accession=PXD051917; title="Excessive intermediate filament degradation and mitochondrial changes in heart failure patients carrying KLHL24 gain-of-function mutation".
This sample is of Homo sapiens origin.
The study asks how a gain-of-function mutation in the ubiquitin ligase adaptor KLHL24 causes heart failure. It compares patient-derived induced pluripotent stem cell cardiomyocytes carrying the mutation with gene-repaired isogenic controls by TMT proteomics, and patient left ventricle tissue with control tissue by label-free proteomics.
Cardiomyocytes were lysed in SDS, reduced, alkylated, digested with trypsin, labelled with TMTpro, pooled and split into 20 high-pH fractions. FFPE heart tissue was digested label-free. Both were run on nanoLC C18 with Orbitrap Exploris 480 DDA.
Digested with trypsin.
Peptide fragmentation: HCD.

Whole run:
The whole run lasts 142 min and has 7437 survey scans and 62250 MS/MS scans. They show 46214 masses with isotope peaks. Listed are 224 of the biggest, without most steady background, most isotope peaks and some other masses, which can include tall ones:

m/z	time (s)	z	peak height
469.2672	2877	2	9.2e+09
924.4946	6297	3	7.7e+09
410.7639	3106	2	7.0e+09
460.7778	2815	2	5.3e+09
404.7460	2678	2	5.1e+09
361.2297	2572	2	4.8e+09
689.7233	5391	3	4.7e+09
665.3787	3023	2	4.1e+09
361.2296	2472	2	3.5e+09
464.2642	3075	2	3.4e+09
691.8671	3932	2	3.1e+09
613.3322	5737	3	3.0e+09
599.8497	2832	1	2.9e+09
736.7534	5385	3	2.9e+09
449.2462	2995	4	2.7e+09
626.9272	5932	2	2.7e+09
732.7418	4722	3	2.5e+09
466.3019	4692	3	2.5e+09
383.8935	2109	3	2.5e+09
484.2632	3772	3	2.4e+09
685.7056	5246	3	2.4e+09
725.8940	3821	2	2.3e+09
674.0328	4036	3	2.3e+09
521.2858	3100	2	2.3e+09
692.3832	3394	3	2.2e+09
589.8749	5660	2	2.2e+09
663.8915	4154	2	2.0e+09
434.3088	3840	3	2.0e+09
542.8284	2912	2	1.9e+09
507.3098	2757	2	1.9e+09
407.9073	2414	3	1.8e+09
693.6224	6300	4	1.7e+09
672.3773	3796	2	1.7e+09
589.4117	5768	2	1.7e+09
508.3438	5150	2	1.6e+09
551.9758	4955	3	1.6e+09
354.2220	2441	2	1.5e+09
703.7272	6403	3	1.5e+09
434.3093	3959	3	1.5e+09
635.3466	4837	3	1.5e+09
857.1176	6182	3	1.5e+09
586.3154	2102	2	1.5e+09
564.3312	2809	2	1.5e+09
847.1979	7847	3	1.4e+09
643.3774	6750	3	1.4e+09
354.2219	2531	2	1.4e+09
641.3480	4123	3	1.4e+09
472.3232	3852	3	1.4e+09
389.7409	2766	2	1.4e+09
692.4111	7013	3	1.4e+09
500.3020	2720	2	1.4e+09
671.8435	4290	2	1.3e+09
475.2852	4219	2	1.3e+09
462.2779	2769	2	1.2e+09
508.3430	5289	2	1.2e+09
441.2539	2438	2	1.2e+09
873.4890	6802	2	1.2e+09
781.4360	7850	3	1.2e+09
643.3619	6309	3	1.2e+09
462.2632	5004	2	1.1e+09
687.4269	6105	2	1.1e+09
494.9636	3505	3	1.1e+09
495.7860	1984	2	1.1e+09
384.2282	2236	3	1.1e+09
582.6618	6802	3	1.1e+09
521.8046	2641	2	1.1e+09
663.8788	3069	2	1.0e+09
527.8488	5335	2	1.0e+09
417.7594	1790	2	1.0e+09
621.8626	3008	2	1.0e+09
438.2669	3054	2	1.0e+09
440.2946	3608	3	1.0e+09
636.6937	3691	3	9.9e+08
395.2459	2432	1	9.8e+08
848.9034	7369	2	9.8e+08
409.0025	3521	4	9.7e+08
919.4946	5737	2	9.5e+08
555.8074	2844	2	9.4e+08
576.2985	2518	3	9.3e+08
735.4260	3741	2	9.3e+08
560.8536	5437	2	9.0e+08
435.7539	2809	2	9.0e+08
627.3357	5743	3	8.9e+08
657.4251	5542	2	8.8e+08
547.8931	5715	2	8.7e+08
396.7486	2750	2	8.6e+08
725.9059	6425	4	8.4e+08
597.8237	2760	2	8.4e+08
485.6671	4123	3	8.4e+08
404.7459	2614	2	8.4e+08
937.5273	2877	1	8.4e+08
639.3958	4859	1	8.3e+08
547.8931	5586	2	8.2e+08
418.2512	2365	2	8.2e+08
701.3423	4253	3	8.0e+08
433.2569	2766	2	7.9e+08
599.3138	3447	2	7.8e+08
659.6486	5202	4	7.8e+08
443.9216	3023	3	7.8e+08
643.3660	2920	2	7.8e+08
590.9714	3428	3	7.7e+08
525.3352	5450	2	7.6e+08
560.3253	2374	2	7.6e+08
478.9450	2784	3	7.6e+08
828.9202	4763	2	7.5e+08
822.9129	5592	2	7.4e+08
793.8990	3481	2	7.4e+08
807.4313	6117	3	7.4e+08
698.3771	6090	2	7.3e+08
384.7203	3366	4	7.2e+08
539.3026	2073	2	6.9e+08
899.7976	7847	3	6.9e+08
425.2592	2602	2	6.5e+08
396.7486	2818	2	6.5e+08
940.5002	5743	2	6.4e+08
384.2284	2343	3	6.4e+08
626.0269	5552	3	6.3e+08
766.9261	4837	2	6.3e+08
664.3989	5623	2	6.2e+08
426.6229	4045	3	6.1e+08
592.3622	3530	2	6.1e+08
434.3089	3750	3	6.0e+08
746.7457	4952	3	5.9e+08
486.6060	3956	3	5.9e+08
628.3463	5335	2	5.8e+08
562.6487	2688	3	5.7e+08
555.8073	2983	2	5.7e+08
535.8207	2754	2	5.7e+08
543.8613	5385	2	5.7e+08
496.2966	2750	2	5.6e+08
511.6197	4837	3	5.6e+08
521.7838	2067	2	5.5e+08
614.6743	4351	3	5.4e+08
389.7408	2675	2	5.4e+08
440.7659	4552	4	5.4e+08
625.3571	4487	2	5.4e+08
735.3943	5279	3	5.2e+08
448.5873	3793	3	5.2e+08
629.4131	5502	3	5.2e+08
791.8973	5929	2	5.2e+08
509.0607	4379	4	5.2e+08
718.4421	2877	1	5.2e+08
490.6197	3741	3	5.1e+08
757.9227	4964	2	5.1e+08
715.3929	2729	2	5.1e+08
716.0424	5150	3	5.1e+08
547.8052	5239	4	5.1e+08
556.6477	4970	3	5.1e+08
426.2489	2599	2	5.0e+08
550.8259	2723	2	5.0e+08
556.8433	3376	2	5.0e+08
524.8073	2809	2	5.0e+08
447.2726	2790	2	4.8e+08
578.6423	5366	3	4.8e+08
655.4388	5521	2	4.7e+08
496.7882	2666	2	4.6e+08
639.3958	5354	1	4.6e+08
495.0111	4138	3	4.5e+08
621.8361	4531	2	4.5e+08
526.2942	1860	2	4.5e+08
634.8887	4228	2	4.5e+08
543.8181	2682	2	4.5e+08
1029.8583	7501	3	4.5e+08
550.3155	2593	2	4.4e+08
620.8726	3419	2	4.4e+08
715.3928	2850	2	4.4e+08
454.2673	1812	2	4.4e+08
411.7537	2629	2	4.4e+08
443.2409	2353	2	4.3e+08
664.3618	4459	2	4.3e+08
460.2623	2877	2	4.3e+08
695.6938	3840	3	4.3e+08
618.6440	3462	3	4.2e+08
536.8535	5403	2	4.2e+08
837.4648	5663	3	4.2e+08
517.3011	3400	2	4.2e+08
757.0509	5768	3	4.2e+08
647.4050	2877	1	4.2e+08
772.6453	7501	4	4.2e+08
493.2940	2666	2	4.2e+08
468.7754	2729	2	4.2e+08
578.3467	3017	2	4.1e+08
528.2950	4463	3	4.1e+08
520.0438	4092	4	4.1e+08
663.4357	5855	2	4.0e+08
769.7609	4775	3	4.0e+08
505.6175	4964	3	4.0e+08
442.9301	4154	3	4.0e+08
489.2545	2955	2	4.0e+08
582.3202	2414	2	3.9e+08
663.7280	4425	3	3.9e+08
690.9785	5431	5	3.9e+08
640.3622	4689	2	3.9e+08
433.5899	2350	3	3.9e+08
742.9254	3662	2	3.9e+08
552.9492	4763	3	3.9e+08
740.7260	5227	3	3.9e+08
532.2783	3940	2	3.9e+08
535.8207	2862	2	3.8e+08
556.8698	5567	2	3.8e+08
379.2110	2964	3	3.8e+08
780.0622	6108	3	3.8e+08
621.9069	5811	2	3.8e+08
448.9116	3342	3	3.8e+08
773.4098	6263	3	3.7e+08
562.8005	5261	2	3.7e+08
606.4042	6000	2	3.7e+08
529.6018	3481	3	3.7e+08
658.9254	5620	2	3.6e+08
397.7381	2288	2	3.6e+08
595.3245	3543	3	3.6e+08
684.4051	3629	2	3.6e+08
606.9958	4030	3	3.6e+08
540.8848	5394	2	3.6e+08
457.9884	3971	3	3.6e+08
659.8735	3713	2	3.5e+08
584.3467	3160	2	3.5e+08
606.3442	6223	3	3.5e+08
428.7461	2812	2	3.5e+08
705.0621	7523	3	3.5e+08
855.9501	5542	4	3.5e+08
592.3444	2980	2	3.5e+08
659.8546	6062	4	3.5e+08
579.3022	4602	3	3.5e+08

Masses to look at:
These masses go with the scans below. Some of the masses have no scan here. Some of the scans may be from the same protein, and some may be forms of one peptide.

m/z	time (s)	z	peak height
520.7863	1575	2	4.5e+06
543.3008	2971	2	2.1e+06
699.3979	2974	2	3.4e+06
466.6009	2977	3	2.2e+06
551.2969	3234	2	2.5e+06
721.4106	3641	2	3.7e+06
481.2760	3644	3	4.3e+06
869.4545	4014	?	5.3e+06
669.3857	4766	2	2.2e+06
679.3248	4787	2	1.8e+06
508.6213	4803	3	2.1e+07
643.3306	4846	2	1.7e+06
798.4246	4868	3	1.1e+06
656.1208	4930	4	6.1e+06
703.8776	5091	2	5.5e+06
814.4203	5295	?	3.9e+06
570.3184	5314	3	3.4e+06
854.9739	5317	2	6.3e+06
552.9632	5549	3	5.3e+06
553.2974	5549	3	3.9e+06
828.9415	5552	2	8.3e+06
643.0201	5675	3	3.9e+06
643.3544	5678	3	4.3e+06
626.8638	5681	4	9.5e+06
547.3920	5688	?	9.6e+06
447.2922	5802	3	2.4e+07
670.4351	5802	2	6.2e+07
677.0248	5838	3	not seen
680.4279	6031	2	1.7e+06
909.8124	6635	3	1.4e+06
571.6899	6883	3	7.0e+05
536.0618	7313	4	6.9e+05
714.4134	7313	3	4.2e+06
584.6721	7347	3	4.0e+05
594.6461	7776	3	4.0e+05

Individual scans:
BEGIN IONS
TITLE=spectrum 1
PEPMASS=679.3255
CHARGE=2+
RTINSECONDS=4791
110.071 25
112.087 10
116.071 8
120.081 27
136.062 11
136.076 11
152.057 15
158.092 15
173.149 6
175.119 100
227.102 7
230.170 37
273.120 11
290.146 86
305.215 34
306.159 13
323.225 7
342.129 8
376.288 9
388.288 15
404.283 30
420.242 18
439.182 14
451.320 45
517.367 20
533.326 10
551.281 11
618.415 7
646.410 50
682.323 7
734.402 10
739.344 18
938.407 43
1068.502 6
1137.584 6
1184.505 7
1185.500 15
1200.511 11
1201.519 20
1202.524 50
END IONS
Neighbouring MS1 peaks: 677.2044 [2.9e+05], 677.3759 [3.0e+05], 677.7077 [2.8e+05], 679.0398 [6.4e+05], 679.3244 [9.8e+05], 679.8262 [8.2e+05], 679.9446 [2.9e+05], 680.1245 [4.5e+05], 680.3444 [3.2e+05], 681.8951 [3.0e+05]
ID: (+304.21)-DMMGLTDDR (firm, 99%)
Protein: GTPase-activating protein and VPS9 domain-containing protein 1 (GAPVD1, Q14C86)
Assignments:
m/z 175.119: y_1
m/z 290.146: y_2
m/z 938.407: y_8
m/z 420.242: b_1
m/z 551.281: b_2
m/z 682.323: b_3
m/z 739.344: b_4
m/z 1068.502: b_7
m/z 158.092: y_1-NH3
m/z 273.120: y_2-NH3
m/z 112.087: imm. R-NH3
m/z 305.215: intact tag

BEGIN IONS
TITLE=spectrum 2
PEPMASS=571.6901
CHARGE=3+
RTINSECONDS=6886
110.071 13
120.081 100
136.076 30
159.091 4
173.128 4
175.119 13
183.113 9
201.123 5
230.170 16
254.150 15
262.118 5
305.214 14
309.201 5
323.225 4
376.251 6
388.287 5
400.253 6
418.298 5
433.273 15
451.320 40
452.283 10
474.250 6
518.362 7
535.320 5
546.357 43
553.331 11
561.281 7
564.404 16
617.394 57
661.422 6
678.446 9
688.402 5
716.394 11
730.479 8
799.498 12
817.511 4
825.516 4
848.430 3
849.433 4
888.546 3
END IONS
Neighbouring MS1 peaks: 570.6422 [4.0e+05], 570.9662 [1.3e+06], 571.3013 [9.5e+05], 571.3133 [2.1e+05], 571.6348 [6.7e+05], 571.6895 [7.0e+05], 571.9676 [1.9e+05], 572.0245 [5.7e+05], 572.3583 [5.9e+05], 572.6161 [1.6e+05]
ID: (+304.21)-AGIAISAFNLK(+304.21) (firm, 99%)
Protein: FRAS1-related extracellular matrix protein 2 (FREM2, Q5SZK8)
Assignments:
m/z 451.320: y_1
m/z 564.404: y_2
m/z 678.446: y_3
m/z 825.516: y_4
m/z 376.251: b_1
m/z 433.273: b_2
m/z 546.357: b_3
m/z 617.394: b_4
m/z 730.479: b_5
m/z 817.511: b_6
m/z 888.546: b_7
m/z 661.422: y_3-NH3
m/z 799.498: b_6-H2O
m/z 518.362: a_3
m/z 173.128: internal-IS-CO
m/z 183.113: internal-IS-H2O
m/z 201.123: internal-IS
m/z 262.118: internal-FN
m/z 120.081: imm. F
m/z 305.214: intact tag

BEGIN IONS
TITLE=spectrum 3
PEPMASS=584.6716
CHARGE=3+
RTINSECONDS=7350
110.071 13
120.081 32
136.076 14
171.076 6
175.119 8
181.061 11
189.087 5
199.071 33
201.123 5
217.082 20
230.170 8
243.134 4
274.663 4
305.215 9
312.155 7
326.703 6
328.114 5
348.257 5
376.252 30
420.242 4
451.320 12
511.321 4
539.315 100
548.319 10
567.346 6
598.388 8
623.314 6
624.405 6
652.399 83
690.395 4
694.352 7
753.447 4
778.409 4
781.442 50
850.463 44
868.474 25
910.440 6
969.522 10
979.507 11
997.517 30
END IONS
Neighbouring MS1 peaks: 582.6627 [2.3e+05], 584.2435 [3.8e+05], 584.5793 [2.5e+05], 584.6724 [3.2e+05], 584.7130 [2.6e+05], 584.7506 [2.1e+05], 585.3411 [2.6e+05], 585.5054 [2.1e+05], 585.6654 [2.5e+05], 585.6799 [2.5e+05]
ID: (+304.21)-GTC(+57.02)AFSILFK(+304.21) (good, 90%)
Protein: GTPase-activating protein and VPS9 domain-containing protein 1 (GAPVD1, Q14C86)
Assignments:
m/z 451.320: y_1
m/z 598.388: y_2
m/z 623.314: b_3
m/z 694.352: b_4
m/z 910.440: b_6-H2O
m/z 120.081: imm. F
m/z 305.215: intact tag

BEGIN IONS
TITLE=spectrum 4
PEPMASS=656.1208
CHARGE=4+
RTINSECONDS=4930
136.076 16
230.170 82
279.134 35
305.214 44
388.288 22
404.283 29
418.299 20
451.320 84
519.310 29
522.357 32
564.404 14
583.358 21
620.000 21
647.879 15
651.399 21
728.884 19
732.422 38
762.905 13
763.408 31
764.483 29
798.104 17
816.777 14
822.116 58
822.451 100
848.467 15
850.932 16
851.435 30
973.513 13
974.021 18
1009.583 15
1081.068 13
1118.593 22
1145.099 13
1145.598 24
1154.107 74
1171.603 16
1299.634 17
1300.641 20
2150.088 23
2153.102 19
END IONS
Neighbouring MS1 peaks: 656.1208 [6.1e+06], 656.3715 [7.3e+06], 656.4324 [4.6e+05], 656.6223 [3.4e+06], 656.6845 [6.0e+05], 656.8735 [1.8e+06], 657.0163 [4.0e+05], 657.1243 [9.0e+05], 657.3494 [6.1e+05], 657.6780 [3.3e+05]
ID: (+304.21)-VDK(+304.21)VDEERYDIEAK(+304.21) (firm, 99%)
Protein: Troponin I, cardiac muscle (TNNI3, P19429)
Assignments:
m/z 451.320: y_1
m/z 522.357: y_2
m/z 651.399: y_3
m/z 764.483: y_4
m/z 728.884: y_9^2
m/z 404.283: b_1
m/z 519.310: b_2
m/z 583.358: b_5^2
m/z 647.879: b_6^2
m/z 620.000: b_10^3
m/z 136.076: imm. Y
m/z 305.214: intact tag

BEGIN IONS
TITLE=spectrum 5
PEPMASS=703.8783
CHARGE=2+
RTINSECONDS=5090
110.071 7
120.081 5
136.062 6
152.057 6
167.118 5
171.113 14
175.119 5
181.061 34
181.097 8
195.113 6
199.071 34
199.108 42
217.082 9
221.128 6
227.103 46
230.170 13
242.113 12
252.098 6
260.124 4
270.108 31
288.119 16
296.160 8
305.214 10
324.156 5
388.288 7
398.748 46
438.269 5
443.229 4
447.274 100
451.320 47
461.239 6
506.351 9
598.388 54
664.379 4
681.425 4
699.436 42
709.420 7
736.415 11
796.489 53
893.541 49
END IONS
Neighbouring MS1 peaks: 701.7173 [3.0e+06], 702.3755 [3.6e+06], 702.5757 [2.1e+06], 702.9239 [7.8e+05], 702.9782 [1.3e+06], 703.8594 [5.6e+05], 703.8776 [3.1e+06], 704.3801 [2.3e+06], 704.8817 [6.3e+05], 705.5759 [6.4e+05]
ID: (+42.01)-SSAPEPPTFK(+304.21) (firm, 99%)
Protein: Small integral membrane protein 8 (SMIM8, Q96KF7)
Assignments:
m/z 451.320: y_1
m/z 598.388: y_2
m/z 699.436: y_3
m/z 796.489: y_4
m/z 893.541: y_5
m/z 447.274: y_5^2
m/z 217.082: b_2
m/z 288.119: b_3
m/z 681.425: y_3-H2O
m/z 438.269: y_5-H2O^2
m/z 199.071: b_2-H2O
m/z 270.108: b_3-H2O
m/z 260.124: a_3
m/z 167.118: internal-PP-CO
m/z 171.113: internal-PT-CO
m/z 181.097: internal-PT-H2O
m/z 195.113: internal-PP
m/z 199.108: internal-PT
m/z 227.103: internal-PE
m/z 296.160: internal-PPT
m/z 324.156: internal-PEP
m/z 443.229: internal-PPTF
m/z 120.081: imm. F
m/z 305.214: intact tag

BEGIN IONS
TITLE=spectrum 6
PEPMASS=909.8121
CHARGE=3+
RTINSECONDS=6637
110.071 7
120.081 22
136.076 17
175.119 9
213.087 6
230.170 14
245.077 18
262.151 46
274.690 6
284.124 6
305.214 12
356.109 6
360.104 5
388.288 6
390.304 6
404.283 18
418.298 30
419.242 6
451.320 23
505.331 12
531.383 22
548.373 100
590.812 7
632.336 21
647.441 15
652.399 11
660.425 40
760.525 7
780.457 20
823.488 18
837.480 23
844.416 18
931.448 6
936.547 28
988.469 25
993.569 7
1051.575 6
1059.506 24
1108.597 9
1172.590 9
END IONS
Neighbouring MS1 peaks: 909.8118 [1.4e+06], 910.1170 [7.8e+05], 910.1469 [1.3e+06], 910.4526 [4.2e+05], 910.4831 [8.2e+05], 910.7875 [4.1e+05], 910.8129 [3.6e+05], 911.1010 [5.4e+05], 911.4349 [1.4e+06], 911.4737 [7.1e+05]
ID: (+304.21)-VTFQGVGDEEDEDEIIVPK(+304.21) (firm, 99%)
Protein: CD2 antigen cytoplasmic tail-binding protein 2 (CD2BP2, O95400)
Assignments:
m/z 451.320: y_1
m/z 548.373: y_2
m/z 274.690: y_2^2
m/z 647.441: y_3
m/z 760.525: y_4
m/z 404.283: b_1
m/z 505.331: b_2
m/z 652.399: b_3
m/z 780.457: b_4
m/z 837.480: b_5
m/z 936.547: b_6
m/z 993.569: b_7
m/z 1108.597: b_8
m/z 245.077: internal-DE
m/z 360.104: internal-DED
m/z 120.081: imm. F
m/z 305.214: intact tag
Further peaks fit a co-eluting peptide: (+304.21)-ILEYNNENDFLAGSPDAAIDSR, 3+, precursor 910.12. Ions: y_1 175.119, y_2 262.151, b_2 531.383, y_6 632.336, b_3 660.425, b_4 823.488, y_8 844.416, y_9 931.448, y_10 988.469, b_6 1051.575, y_11 1059.506, y_12 1172.590

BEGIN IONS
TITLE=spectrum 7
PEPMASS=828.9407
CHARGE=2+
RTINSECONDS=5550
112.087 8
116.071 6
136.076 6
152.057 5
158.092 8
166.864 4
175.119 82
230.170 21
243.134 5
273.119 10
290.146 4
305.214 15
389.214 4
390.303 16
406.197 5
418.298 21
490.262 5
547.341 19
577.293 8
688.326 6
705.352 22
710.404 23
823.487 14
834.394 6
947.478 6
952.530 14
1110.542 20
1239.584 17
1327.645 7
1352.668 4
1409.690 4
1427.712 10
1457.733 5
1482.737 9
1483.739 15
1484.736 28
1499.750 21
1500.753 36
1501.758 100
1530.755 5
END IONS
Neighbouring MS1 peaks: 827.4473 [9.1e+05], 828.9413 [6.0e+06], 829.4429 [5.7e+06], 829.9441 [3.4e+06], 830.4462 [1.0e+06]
ID: (+304.21)-IEYLEQSTVDR (firm, 99%)
Protein: Unconventional myosin-XVIIIb (MYO18B, Q8IUG5)
Assignments:
m/z 175.119: y_1
m/z 290.146: y_2
m/z 389.214: y_3
m/z 490.262: y_4
m/z 577.293: y_5
m/z 705.352: y_6
m/z 834.394: y_7
m/z 947.478: y_8
m/z 1110.542: y_9
m/z 1239.584: y_10
m/z 418.298: b_1
m/z 547.341: b_2
m/z 710.404: b_3
m/z 823.487: b_4
m/z 952.530: b_5
m/z 158.092: y_1-NH3
m/z 273.119: y_2-NH3
m/z 688.326: y_6-NH3
m/z 390.303: a_1
m/z 243.134: internal-LE
m/z 406.197: internal-EYL
m/z 112.087: imm. R-NH3
m/z 136.076: imm. Y
m/z 305.214: intact tag

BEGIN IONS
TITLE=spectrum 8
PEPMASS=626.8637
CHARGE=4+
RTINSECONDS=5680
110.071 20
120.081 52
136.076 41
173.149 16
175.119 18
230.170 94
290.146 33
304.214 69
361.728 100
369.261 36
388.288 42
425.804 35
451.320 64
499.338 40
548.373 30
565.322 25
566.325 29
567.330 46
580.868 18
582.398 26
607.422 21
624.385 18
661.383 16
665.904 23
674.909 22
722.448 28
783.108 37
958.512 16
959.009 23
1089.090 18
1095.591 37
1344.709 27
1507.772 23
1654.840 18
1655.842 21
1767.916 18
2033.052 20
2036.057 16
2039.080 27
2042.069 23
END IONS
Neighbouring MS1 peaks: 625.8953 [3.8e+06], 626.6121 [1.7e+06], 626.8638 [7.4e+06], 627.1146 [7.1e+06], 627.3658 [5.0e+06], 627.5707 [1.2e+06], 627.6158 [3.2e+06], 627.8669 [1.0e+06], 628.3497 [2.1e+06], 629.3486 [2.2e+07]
ID: (+304.21)-K(+304.21)LFYSTFATDDRK(+304.21) (firm, 99%)
Protein: Enoyl-CoA hydratase, mitochondrial (ECHS1, P30084)
Assignments:
m/z 451.320: y_1
m/z 607.422: y_2
m/z 304.214: y_2^2
m/z 722.448: y_3
m/z 361.728: y_3^2
m/z 1344.709: y_9
m/z 1507.772: y_10
m/z 1654.840: y_11
m/z 1767.916: y_12
m/z 369.261: b_1^2
m/z 425.804: b_2^2
m/z 499.338: b_3^2
m/z 580.868: b_4^2
m/z 624.385: b_5^2
m/z 674.909: b_6^2
m/z 665.904: b_6-H2O^2
m/z 120.081: imm. F
m/z 136.076: imm. Y
m/z 1655.842: y_11 iso1

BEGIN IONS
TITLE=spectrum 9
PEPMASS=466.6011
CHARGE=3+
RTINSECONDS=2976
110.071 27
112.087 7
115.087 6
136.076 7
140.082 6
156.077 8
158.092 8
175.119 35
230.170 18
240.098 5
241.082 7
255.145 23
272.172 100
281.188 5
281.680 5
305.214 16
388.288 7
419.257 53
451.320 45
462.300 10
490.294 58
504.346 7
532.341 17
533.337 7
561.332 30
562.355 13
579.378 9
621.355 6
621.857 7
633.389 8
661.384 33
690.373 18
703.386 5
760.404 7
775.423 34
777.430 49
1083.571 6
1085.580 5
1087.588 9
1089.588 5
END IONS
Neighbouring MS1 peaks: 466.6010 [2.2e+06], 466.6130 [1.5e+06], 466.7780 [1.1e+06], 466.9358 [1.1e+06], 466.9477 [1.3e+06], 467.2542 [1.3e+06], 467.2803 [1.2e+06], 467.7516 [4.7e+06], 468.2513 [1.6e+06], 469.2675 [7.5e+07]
ID: (+304.21)-NAAEEQK(+304.21) (firm, 99%)
Protein: PRKR-interacting protein 1 (PRKRIP1, Q9H875)
Assignments:
m/z 451.320: y_1
m/z 579.378: y_2
m/z 419.257: b_1
m/z 490.294: b_2
m/z 561.332: b_3
m/z 690.373: b_4
m/z 562.355: y_2-NH3
m/z 281.680: y_2-NH3^2
m/z 462.300: a_2
m/z 533.337: a_3
m/z 305.214: intact tag

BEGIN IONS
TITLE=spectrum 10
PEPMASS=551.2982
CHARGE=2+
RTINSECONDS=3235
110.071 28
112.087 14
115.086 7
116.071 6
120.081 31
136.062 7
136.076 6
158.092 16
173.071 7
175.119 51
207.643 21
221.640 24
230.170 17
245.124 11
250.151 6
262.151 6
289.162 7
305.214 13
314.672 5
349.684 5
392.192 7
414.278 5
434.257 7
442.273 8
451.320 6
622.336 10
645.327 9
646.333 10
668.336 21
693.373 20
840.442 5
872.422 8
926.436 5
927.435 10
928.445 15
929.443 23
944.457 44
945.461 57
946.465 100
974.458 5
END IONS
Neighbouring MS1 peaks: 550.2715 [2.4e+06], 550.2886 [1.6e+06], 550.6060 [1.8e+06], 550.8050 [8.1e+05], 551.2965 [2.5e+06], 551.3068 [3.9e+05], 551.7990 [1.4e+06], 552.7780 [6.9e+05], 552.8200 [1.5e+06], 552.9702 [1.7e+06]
ID: (+304.21)-ESTAFSR (firm, 99%)
Protein: DNA repair protein complementing XP-C cells (XPC, Q01831)
Assignments:
m/z 175.119: y_1
m/z 262.151: y_2
m/z 668.336: y_6
m/z 434.257: b_1
m/z 622.336: b_3
m/z 693.373: b_4
m/z 840.442: b_5
m/z 158.092: y_1-NH3
m/z 245.124: y_2-NH3
m/z 392.192: y_3-NH3
m/z 112.087: imm. R-NH3
m/z 120.081: imm. F
m/z 305.214: intact tag

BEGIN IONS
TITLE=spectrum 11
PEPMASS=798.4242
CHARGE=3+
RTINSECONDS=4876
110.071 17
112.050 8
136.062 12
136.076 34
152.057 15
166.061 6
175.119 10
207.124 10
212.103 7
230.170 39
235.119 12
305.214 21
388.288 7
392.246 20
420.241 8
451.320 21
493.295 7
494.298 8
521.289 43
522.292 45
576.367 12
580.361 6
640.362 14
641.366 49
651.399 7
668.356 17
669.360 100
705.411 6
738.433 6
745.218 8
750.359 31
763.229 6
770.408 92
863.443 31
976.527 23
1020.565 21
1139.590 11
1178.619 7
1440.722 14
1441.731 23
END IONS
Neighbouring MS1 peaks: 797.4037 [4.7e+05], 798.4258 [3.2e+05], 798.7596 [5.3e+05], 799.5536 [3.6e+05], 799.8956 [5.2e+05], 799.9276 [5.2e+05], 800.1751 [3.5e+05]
ID: (+304.21)-DNTDLIYPHPNASAEK(+304.21) (firm, 99%)
Protein: TBC1 domain family member 2B (TBC1D2B, Q9UPU7)
Assignments:
m/z 451.320: y_1
m/z 580.361: y_2
m/z 651.399: y_3
m/z 738.433: y_4
m/z 1020.565: y_7
m/z 420.241: b_1
m/z 750.359: b_4
m/z 863.443: b_5
m/z 976.527: b_6
m/z 1139.590: b_7
m/z 392.246: a_1
m/z 110.071: imm. H
m/z 136.076: imm. Y
m/z 305.214: intact tag

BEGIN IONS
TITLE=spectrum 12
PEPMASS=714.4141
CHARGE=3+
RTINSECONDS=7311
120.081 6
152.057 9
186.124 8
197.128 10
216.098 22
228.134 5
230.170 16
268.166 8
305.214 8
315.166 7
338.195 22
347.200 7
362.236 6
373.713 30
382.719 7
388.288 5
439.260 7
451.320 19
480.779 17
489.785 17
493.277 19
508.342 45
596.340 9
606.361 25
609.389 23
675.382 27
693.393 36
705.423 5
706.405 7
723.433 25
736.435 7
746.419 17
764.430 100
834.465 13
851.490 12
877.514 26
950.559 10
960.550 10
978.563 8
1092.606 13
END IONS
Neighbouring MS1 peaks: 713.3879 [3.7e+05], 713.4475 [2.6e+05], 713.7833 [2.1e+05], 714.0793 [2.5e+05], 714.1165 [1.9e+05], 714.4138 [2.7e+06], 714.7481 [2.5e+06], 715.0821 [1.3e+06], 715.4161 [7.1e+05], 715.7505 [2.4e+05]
ID: (+304.21)-GMLSAITNVVQNTGK(+304.21) (firm, 99%)
Protein: Protein NOXP20 (FAM114A1, Q8IWE2)
Assignments:
m/z 451.320: y_1
m/z 508.342: y_2
m/z 609.389: y_3
m/z 723.433: y_4
m/z 851.490: y_5
m/z 950.559: y_6
m/z 362.236: b_1
m/z 493.277: b_2
m/z 606.361: b_3
m/z 693.393: b_4
m/z 764.430: b_5
m/z 877.514: b_6
m/z 978.563: b_7
m/z 1092.606: b_8
m/z 705.423: y_4-H2O
m/z 706.405: y_4-NH3
m/z 834.465: y_5-NH3
m/z 675.382: b_4-H2O
m/z 746.419: b_5-H2O
m/z 960.550: b_7-H2O
m/z 736.435: a_5
m/z 216.098: internal-TN
m/z 228.134: internal-VQ
m/z 315.166: internal-TNV
m/z 305.214: intact tag

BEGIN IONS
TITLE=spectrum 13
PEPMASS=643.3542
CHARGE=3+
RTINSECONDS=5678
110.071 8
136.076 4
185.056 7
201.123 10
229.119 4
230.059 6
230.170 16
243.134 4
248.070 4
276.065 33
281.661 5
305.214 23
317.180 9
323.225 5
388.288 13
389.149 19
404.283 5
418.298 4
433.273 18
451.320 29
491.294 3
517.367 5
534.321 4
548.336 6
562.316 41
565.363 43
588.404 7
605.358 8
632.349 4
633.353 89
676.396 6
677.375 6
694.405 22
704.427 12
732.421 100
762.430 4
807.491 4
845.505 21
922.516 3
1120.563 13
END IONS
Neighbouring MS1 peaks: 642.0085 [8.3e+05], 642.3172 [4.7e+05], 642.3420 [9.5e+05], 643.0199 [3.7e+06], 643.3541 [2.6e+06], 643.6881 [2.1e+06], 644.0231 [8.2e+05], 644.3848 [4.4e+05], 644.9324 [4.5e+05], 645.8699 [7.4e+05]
ID: (+304.21)-QEAVIC(+57.02)DLENK(+304.21) picked at isotope +1 (firm, 99%)
Protein: Unconventional myosin-XVIIIb (MYO18B, Q8IUG5)
Assignments:
m/z 451.320: y_1
m/z 565.363: y_2
m/z 694.405: y_3
m/z 807.491: y_4
m/z 922.516: y_5
m/z 433.273: b_1
m/z 562.316: b_2
m/z 633.353: b_3
m/z 732.421: b_4
m/z 845.505: b_5
m/z 1120.563: b_7
m/z 548.336: y_2-NH3
m/z 676.396: y_3-H2O
m/z 677.375: y_3-NH3
m/z 534.321: a_2
m/z 605.358: a_3
m/z 704.427: a_4
m/z 201.123: internal-DL-CO
m/z 229.119: internal-DL
m/z 243.134: internal-LE
m/z 248.070: internal-C(+57.02)D-CO
m/z 276.065: internal-C(+57.02)D
m/z 389.149: internal-IC(+57.02)D
m/z 305.214: intact tag

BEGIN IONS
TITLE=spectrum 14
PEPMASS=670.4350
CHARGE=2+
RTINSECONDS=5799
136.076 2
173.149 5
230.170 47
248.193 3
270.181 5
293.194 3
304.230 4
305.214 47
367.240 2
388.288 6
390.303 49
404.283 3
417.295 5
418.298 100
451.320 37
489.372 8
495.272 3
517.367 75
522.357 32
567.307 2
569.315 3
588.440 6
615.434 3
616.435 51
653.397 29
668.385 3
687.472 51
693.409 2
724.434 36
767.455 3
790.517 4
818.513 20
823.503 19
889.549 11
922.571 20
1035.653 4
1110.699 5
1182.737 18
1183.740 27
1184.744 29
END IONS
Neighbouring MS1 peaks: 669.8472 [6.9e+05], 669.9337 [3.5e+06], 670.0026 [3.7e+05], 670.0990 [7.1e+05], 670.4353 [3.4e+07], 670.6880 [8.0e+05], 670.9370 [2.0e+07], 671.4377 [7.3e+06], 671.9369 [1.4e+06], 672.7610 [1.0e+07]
ID: (+304.21)-IVVAMAK(+304.21) (firm, 99%)
Protein: Enoyl-CoA hydratase, mitochondrial (ECHS1, P30084)
Assignments:
m/z 451.320: y_1
m/z 522.357: y_2
m/z 653.397: y_3
m/z 724.434: y_4
m/z 823.503: y_5
m/z 922.571: y_6
m/z 418.298: b_1
m/z 517.367: b_2
m/z 616.435: b_3
m/z 687.472: b_4
m/z 818.513: b_5
m/z 889.549: b_6
m/z 390.303: a_1
m/z 489.372: a_2
m/z 588.440: a_3
m/z 790.517: a_5
m/z 270.181: internal-VVA
m/z 305.214: intact tag

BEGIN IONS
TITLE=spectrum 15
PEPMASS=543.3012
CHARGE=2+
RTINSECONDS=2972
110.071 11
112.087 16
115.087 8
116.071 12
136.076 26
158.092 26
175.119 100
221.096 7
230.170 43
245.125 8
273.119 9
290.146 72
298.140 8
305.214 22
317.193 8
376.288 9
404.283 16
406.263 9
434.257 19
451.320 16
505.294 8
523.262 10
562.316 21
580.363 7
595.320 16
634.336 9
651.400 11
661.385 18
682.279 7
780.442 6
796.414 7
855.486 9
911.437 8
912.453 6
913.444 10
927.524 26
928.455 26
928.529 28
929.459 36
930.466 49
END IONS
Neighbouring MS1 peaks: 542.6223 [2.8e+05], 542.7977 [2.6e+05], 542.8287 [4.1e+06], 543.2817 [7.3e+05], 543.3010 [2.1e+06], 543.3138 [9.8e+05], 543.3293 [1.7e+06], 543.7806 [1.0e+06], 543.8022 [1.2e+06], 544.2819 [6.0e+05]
ID: (+304.21)-GEAVYSR (good, 95%)
Protein: DNA repair protein complementing XP-C cells (XPC, Q01831)
Assignments:
m/z 175.119: y_1
m/z 595.320: y_5
m/z 562.316: b_3
m/z 661.385: b_4
m/z 158.092: y_1-NH3
m/z 245.125: y_2-NH3
m/z 112.087: imm. R-NH3
m/z 136.076: imm. Y
m/z 305.214: intact tag

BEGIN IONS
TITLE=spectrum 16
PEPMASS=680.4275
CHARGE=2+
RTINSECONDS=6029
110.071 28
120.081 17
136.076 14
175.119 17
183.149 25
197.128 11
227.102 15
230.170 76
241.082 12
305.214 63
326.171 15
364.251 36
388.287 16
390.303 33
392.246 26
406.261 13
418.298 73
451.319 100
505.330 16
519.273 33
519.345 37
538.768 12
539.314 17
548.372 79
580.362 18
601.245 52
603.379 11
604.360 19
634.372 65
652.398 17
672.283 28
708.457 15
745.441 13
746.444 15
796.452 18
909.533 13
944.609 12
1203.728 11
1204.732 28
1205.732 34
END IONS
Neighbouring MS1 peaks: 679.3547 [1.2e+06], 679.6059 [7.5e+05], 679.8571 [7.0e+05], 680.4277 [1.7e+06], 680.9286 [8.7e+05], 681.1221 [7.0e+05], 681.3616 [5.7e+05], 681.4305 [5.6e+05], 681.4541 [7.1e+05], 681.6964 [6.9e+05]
ID: (+304.21)-SFLSGIK(+304.21) (firm, 98%)
Protein: Unconventional myosin-XVIIIb (MYO18B, Q8IUG5)
Assignments:
m/z 451.319: y_1
m/z 708.457: y_4
m/z 392.246: b_1
m/z 539.314: b_2
m/z 652.398: b_3
m/z 796.452: b_5
m/z 909.533: b_6
m/z 364.251: a_1
m/z 120.081: imm. F
m/z 305.214: intact tag

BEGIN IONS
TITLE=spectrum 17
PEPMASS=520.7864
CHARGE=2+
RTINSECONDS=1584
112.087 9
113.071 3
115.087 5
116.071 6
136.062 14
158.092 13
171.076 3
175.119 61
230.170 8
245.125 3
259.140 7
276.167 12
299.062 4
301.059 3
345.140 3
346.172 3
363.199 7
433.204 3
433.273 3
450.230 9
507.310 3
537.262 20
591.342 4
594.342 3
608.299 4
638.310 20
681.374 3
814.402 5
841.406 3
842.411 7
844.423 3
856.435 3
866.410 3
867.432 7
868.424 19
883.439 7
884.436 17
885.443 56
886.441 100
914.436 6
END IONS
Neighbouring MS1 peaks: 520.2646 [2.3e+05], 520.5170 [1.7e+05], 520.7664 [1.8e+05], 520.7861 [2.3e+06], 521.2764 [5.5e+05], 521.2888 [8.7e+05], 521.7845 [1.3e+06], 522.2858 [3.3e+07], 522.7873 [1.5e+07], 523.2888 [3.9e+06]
ID: (+304.21)-QSATSSR (fair, 80%)
Protein: Unconventional myosin-XVIIIb (MYO18B, Q8IUG5), if the peptide is right
Assignments:
m/z 175.119: y_1
m/z 450.230: y_4
m/z 608.299: y_6
m/z 433.273: b_1
m/z 591.342: b_3
m/z 158.092: y_1-NH3
m/z 245.125: y_2-NH3
m/z 433.204: y_4-NH3
m/z 112.087: imm. R-NH3

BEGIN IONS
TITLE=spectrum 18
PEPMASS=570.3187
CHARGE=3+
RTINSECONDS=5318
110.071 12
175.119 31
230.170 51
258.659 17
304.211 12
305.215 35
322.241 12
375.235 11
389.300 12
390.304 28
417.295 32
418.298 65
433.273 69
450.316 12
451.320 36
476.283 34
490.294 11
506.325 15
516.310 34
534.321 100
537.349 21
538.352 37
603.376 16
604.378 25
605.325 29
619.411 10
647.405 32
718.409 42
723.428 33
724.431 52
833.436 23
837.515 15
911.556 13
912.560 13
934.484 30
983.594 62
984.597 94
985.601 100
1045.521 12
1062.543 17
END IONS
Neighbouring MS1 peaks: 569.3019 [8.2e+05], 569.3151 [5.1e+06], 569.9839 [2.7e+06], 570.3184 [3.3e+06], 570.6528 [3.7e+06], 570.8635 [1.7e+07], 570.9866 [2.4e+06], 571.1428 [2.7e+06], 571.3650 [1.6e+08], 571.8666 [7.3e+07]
ID: (+304.21)-QTLQTDLETSIR (firm, 99%)
Protein: Unconventional myosin-XVIIIb (MYO18B, Q8IUG5)
Assignments:
m/z 175.119: y_1
m/z 375.235: y_3
m/z 476.283: y_4
m/z 605.325: y_5
m/z 718.409: y_6
m/z 833.436: y_7
m/z 934.484: y_8
m/z 1062.543: y_9
m/z 433.273: b_1
m/z 534.321: b_2
m/z 647.405: b_3
m/z 1045.521: y_9-NH3
m/z 516.310: b_2-H2O
m/z 506.325: a_2
m/z 619.411: a_3
m/z 305.215: intact tag

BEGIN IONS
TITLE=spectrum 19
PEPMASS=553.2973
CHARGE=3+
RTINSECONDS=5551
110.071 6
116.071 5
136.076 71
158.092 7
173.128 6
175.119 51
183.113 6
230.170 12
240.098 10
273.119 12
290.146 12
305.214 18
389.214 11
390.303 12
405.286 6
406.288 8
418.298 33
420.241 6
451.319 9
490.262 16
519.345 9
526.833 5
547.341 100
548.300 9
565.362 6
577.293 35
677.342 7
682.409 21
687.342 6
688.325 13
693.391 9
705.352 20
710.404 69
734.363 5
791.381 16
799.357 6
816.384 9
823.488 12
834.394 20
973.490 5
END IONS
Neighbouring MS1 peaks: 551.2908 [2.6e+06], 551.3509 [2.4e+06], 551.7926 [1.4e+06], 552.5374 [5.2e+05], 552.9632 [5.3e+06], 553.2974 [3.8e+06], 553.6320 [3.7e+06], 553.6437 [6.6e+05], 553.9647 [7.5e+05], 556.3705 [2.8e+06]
ID: (+304.21)-IEYLEQSTVDR picked at isotope +1 (firm, 99%)
Protein: Unconventional myosin-XVIIIb (MYO18B, Q8IUG5)
Assignments:
m/z 175.119: y_1
m/z 290.146: y_2
m/z 389.214: y_3
m/z 490.262: y_4
m/z 577.293: y_5
m/z 705.352: y_6
m/z 834.394: y_7
m/z 418.298: b_1
m/z 547.341: b_2
m/z 710.404: b_3
m/z 823.488: b_4
m/z 158.092: y_1-NH3
m/z 273.119: y_2-NH3
m/z 687.342: y_6-H2O
m/z 688.325: y_6-NH3
m/z 816.384: y_7-H2O
m/z 390.303: a_1
m/z 519.345: a_2
m/z 682.409: a_3
m/z 136.076: imm. Y
m/z 305.214: intact tag

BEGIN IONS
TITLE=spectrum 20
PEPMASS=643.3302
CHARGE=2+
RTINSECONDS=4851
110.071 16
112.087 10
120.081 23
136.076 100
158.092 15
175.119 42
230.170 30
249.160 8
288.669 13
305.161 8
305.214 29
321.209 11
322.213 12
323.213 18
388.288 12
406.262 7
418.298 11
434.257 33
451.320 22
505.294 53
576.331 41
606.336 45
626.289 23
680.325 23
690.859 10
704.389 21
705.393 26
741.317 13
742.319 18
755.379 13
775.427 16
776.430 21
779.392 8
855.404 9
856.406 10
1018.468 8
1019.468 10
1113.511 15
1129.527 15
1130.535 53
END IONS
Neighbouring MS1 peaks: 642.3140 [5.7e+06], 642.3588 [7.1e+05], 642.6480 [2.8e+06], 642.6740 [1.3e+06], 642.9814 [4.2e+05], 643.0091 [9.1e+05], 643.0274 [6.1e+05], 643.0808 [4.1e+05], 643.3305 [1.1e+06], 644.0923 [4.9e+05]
ID: (+304.21)-EMDVANFR (firm, 98%)
Protein: Paladin (PALD1, Q9ULE6)
Assignments:
m/z 175.119: y_1
m/z 606.336: y_5
m/z 434.257: b_1
m/z 680.325: b_3
m/z 779.392: b_4
m/z 158.092: y_1-NH3
m/z 305.161: y_2-NH3
m/z 406.262: a_1
m/z 112.087: imm. R-NH3
m/z 120.081: imm. F
m/z 305.214: intact tag

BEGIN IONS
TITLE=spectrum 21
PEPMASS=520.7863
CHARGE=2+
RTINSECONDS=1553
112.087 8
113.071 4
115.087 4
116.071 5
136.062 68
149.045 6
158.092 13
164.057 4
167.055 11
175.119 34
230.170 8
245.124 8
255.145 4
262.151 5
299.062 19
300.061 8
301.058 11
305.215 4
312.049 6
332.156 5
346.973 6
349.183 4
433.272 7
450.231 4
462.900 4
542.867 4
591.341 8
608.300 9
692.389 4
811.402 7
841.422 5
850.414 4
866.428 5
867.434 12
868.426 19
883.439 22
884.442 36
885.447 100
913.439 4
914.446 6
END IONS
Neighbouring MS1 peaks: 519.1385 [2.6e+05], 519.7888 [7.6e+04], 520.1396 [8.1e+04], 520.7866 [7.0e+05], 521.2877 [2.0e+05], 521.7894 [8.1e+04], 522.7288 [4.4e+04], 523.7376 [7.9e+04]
ID: (+304.21)-QSATSSR (firm, 99%)
Protein: Unconventional myosin-XVIIIb (MYO18B, Q8IUG5)
Assignments:
m/z 175.119: y_1
m/z 262.151: y_2
m/z 349.183: y_3
m/z 450.231: y_4
m/z 608.300: y_6
m/z 433.272: b_1
m/z 591.341: b_3
m/z 692.389: b_4
m/z 158.092: y_1-NH3
m/z 245.124: y_2-NH3
m/z 332.156: y_3-NH3
m/z 112.087: imm. R-NH3
m/z 305.215: intact tag

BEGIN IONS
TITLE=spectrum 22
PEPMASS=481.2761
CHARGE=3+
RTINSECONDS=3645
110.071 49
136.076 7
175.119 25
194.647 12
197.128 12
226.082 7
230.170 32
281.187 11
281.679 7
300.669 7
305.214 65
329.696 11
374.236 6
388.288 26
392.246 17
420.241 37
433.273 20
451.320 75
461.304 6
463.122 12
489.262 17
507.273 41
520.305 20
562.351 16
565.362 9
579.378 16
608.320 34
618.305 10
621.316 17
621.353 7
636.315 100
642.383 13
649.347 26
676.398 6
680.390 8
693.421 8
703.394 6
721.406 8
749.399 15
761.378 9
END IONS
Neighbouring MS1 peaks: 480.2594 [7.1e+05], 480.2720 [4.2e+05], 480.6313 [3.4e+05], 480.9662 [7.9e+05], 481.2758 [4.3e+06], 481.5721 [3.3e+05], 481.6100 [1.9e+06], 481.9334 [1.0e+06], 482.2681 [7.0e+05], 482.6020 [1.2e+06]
ID: (+304.21)-DSELNQK(+304.21) (firm, 99%)
Protein: Structural maintenance of chromosomes protein 1A (SMC1A, Q14683)
Assignments:
m/z 451.320: y_1
m/z 579.378: y_2
m/z 693.421: y_3
m/z 420.241: b_1
m/z 507.273: b_2
m/z 636.315: b_3
m/z 749.399: b_4
m/z 562.351: y_2-NH3
m/z 281.679: y_2-NH3^2
m/z 676.398: y_3-NH3
m/z 489.262: b_2-H2O
m/z 618.305: b_3-H2O
m/z 392.246: a_1
m/z 608.320: a_3
m/z 721.406: p^2
m/z 305.214: intact tag

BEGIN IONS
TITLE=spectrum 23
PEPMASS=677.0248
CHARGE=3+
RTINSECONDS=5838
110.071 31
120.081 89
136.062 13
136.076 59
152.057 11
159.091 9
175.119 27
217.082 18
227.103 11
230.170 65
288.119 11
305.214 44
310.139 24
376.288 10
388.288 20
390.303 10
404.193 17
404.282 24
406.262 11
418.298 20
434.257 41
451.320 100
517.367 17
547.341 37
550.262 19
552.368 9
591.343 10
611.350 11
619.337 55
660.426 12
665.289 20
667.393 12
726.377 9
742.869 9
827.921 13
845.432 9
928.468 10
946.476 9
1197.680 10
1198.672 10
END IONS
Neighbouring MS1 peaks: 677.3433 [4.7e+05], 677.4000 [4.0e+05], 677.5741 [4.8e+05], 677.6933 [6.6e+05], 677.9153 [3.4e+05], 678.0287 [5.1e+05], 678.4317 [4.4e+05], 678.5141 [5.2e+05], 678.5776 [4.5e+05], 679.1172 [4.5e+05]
ID: (+304.21)-EGGAPETLLMDC(+57.02)K(+304.21) (firm, 99%)
Protein: FRAS1-related extracellular matrix protein 2 (FREM2, Q5SZK8)
Assignments:
m/z 451.320: y_1
m/z 611.350: y_2
m/z 726.377: y_3
m/z 434.257: b_1
m/z 619.337: b_4
m/z 845.432: b_6
m/z 946.476: b_7
m/z 928.468: b_7-H2O
m/z 406.262: a_1
m/z 591.343: a_4
m/z 305.214: intact tag

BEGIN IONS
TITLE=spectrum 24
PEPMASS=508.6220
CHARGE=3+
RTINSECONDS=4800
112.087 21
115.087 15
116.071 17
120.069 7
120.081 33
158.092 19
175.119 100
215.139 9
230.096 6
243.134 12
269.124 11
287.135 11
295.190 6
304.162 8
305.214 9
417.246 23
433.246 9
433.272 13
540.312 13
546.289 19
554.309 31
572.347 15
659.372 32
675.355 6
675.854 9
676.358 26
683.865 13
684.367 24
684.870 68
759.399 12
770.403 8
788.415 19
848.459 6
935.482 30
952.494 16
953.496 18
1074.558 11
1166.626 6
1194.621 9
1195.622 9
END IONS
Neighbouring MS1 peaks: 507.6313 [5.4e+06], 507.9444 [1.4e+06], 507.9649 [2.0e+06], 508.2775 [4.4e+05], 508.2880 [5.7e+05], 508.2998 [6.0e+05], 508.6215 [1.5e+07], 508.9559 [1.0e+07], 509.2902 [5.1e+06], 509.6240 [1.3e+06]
ID: (+304.21)-QRFELEIER (firm, 99%)
Protein: Unconventional myosin-XVIIIb (MYO18B, Q8IUG5)
Assignments:
m/z 175.119: y_1
m/z 304.162: y_2
m/z 417.246: y_3
m/z 546.289: y_4
m/z 659.372: y_5
m/z 788.415: y_6
m/z 935.482: y_7
m/z 433.272: b_1
m/z 295.190: b_2^2
m/z 433.246: b_4^2
m/z 554.309: b_6^2
m/z 158.092: y_1-NH3
m/z 287.135: y_2-NH3
m/z 770.403: y_6-H2O
m/z 1074.558: y_8-NH3
m/z 572.347: b_2-NH3
m/z 848.459: b_4-NH3
m/z 215.139: internal-EL-CO
m/z 243.134: internal-EL
m/z 112.087: imm. R-NH3
m/z 120.081: imm. F
m/z 305.214: intact tag

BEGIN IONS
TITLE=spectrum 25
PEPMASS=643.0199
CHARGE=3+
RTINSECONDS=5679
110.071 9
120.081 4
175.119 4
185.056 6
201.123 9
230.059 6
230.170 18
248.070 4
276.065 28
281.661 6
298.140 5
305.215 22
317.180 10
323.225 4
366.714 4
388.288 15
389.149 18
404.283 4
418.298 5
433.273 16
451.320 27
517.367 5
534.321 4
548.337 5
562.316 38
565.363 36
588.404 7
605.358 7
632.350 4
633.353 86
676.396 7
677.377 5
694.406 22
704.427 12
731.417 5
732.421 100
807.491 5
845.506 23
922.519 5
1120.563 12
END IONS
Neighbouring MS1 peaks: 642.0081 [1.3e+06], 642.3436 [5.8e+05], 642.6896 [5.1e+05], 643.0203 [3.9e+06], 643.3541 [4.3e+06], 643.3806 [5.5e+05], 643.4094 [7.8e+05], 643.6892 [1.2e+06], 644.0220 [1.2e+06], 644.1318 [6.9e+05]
ID: (+304.21)-QEAVIC(+57.02)DLENK(+304.21) (firm, 99%)
Protein: Unconventional myosin-XVIIIb (MYO18B, Q8IUG5)
Assignments:
m/z 451.320: y_1
m/z 565.363: y_2
m/z 694.406: y_3
m/z 807.491: y_4
m/z 922.519: y_5
m/z 433.273: b_1
m/z 562.316: b_2
m/z 633.353: b_3
m/z 732.421: b_4
m/z 845.506: b_5
m/z 1120.563: b_7
m/z 548.337: y_2-NH3
m/z 676.396: y_3-H2O
m/z 677.377: y_3-NH3
m/z 534.321: a_2
m/z 605.358: a_3
m/z 704.427: a_4
m/z 248.070: internal-C(+57.02)D-CO
m/z 276.065: internal-C(+57.02)D
m/z 389.149: internal-IC(+57.02)D
m/z 305.215: intact tag

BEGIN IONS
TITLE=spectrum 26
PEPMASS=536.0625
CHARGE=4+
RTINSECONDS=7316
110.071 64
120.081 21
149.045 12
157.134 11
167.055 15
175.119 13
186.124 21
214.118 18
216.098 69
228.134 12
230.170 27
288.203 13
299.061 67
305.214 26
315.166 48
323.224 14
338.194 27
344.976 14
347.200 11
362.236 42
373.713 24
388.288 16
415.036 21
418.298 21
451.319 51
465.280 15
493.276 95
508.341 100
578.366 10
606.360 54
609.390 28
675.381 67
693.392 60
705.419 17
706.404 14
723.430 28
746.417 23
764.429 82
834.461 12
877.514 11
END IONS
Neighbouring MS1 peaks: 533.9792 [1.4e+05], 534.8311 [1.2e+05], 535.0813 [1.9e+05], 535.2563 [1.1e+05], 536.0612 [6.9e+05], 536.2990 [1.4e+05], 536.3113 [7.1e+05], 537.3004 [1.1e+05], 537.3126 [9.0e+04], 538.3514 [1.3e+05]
Same neutral mass as scan 12, at another charge and at about the same time. Shared peaks include scan 12's b_3, b_4, b_5, b_6, y_1, y_2, y_3 and y_4.
ID: (+304.21)-GMLSAITNVVQNTGK(+304.21) (firm, 99%)
Protein: Protein NOXP20 (FAM114A1, Q8IWE2)
Assignments:
m/z 451.319: y_1
m/z 508.341: y_2
m/z 609.390: y_3
m/z 723.430: y_4
m/z 362.236: b_1
m/z 493.276: b_2
m/z 606.360: b_3
m/z 693.392: b_4
m/z 764.429: b_5
m/z 877.514: b_6
m/z 705.419: y_4-H2O
m/z 706.404: y_4-NH3
m/z 834.461: y_5-NH3
m/z 675.381: b_4-H2O
m/z 746.417: b_5-H2O
m/z 465.280: a_2
m/z 578.366: a_3
m/z 186.124: internal-NV-CO
m/z 214.118: internal-NV
m/z 216.098: internal-TN
m/z 228.134: internal-VQ
m/z 315.166: internal-TNV
m/z 305.214: intact tag

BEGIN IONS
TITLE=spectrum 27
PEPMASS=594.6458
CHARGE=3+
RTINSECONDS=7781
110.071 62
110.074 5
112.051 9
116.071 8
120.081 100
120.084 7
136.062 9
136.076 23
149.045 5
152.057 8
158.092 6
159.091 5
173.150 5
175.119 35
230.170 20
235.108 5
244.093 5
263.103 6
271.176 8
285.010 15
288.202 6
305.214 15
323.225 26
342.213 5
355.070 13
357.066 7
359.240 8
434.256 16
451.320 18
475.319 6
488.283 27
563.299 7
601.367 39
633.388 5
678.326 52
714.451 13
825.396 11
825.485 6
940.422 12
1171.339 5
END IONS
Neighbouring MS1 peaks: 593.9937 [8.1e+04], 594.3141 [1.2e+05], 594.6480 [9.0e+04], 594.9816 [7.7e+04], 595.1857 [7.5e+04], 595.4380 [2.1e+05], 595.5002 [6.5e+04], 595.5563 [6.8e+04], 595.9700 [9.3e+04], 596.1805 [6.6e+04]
ID: (+304.21)-EEDFDQLLEALR (firm, 99%)
Protein: Paladin (PALD1, Q9ULE6)
Assignments:
m/z 175.119: y_1
m/z 288.202: y_2
m/z 359.240: y_3
m/z 488.283: y_4
m/z 601.367: y_5
m/z 714.451: y_6
m/z 434.256: b_1
m/z 563.299: b_2
m/z 678.326: b_3
m/z 825.396: b_4
m/z 940.422: b_5
m/z 158.092: y_1-NH3
m/z 271.176: y_2-NH3
m/z 342.213: y_3-NH3
m/z 825.485: y_7-NH3
m/z 235.108: internal-DF-CO
m/z 244.093: internal-DQ
m/z 263.103: internal-DF
m/z 120.081: imm. F
m/z 305.214: intact tag

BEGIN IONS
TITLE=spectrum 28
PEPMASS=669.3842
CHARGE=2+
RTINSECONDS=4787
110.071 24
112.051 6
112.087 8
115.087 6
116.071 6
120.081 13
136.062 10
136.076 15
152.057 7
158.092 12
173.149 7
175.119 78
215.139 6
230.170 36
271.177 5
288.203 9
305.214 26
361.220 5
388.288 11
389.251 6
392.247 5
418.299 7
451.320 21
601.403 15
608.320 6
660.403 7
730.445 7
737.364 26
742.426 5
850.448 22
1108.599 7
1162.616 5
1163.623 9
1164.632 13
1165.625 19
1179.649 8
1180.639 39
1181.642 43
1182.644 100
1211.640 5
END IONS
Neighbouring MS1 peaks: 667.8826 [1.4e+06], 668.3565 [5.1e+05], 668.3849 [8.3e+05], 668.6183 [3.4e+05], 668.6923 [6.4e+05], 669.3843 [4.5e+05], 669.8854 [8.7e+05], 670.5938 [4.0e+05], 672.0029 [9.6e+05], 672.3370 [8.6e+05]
ID: (+304.21)-SSEELVTLR (firm, 99%)
Protein: Glutathione reductase, mitochondrial (GSR, P00390)
Assignments:
m/z 175.119: y_1
m/z 288.203: y_2
m/z 389.251: y_3
m/z 601.403: y_5
m/z 730.445: y_6
m/z 392.247: b_1
m/z 608.320: b_3
m/z 737.364: b_4
m/z 850.448: b_5
m/z 158.092: y_1-NH3
m/z 271.177: y_2-NH3
m/z 112.087: imm. R-NH3
m/z 305.214: intact tag

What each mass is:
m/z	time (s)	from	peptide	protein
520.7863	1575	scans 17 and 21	(+304.21)-QSATSSR	MYO18B
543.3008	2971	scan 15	(+304.21)-GEAVYSR	XPC
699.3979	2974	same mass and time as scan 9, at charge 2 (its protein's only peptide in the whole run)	(+304.21)-NAAEEQK(+304.21)	PRKRIP1 (rests on one peptide)
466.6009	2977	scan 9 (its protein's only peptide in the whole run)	(+304.21)-NAAEEQK(+304.21)	PRKRIP1 (rests on one peptide)
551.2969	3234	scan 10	(+304.21)-ESTAFSR	XPC
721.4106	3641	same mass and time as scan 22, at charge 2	(+304.21)-DSELNQK(+304.21)	SMC1A
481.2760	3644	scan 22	(+304.21)-DSELNQK(+304.21)	SMC1A
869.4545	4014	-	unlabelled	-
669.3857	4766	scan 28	(+304.21)-SSEELVTLR	GSR
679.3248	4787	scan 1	(+304.21)-DMMGLTDDR	GAPVD1
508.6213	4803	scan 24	(+304.21)-QRFELEIER	MYO18B
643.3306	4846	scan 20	(+304.21)-EMDVANFR	PALD1
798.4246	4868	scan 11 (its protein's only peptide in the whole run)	(+304.21)-DNTDLIYPHPNASAEK(+304.21)	TBC1D2B (rests on one peptide)
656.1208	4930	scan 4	(+304.21)-VDK(+304.21)VDEERYDIEAK(+304.21)	TNNI3
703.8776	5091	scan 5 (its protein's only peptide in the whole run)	(+42.01)-SSAPEPPTFK(+304.21)	SMIM8 (rests on one peptide)
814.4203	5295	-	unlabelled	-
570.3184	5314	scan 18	(+304.21)-QTLQTDLETSIR	MYO18B
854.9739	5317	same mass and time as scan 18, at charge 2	(+304.21)-QTLQTDLETSIR	MYO18B
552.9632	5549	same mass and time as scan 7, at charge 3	(+304.21)-IEYLEQSTVDR	MYO18B
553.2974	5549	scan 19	(+304.21)-IEYLEQSTVDR picked at isotope +1	MYO18B
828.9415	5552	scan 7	(+304.21)-IEYLEQSTVDR	MYO18B
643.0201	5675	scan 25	(+304.21)-QEAVIC(+57.02)DLENK(+304.21)	MYO18B
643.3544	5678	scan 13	(+304.21)-QEAVIC(+57.02)DLENK(+304.21) picked at isotope +1	MYO18B
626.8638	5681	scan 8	(+304.21)-K(+304.21)LFYSTFATDDRK(+304.21)	ECHS1
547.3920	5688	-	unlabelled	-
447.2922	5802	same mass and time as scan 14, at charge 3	(+304.21)-IVVAMAK(+304.21)	ECHS1
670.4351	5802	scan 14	(+304.21)-IVVAMAK(+304.21)	ECHS1
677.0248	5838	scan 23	(+304.21)-EGGAPETLLMDC(+57.02)K(+304.21)	FREM2
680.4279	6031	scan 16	(+304.21)-SFLSGIK(+304.21)	MYO18B
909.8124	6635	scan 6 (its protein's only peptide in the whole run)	(+304.21)-VTFQGVGDEEDEDEIIVPK(+304.21)	CD2BP2 (rests on one peptide)
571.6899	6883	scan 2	(+304.21)-AGIAISAFNLK(+304.21)	FREM2
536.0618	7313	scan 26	(+304.21)-GMLSAITNVVQNTGK(+304.21)	FAM114A1
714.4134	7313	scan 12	(+304.21)-GMLSAITNVVQNTGK(+304.21)	FAM114A1
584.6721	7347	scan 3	(+304.21)-GTC(+57.02)AFSILFK(+304.21)	GAPVD1
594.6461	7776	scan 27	(+304.21)-EEDFDQLLEALR	PALD1

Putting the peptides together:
- Scans 1 and 3: 2 peptides of GTPase-activating protein and VPS9 domain-containing protein 1 (GAPVD1, Q14C86). These scans cover residues 174-183 and 637-645 of its 1478 residues.
- Scans 2 and 23: 2 peptides of FRAS1-related extracellular matrix protein 2 (FREM2, Q5SZK8). These scans cover residues 245-257 and 1129-1139 of its 3169 residues.
- Scans 7, 13, 16, 18, 19, 21, 24 and 25: 6 peptides of Unconventional myosin-XVIIIb (MYO18B, Q8IUG5). These scans cover residues 1719-1727, 1952-1962, 1968-1978, 2064-2075, 2146-2152 and 2483-2489 of its 2567 residues. Scan 17 may belong here too.
- Scans 8 and 14: 2 peptides of Enoyl-CoA hydratase, mitochondrial (ECHS1, P30084). These scans cover residues 235-241 and 261-273 of its 290 residues.
- Scans 10 and 15: 2 peptides of DNA repair protein complementing XP-C cells (XPC, Q01831). These scans cover residues 149-155 and 672-678 of its 940 residues.
- Scans 20 and 27: 2 peptides of Paladin (PALD1, Q9ULE6). These scans cover residues 500-507 and 635-646 of its 856 residues.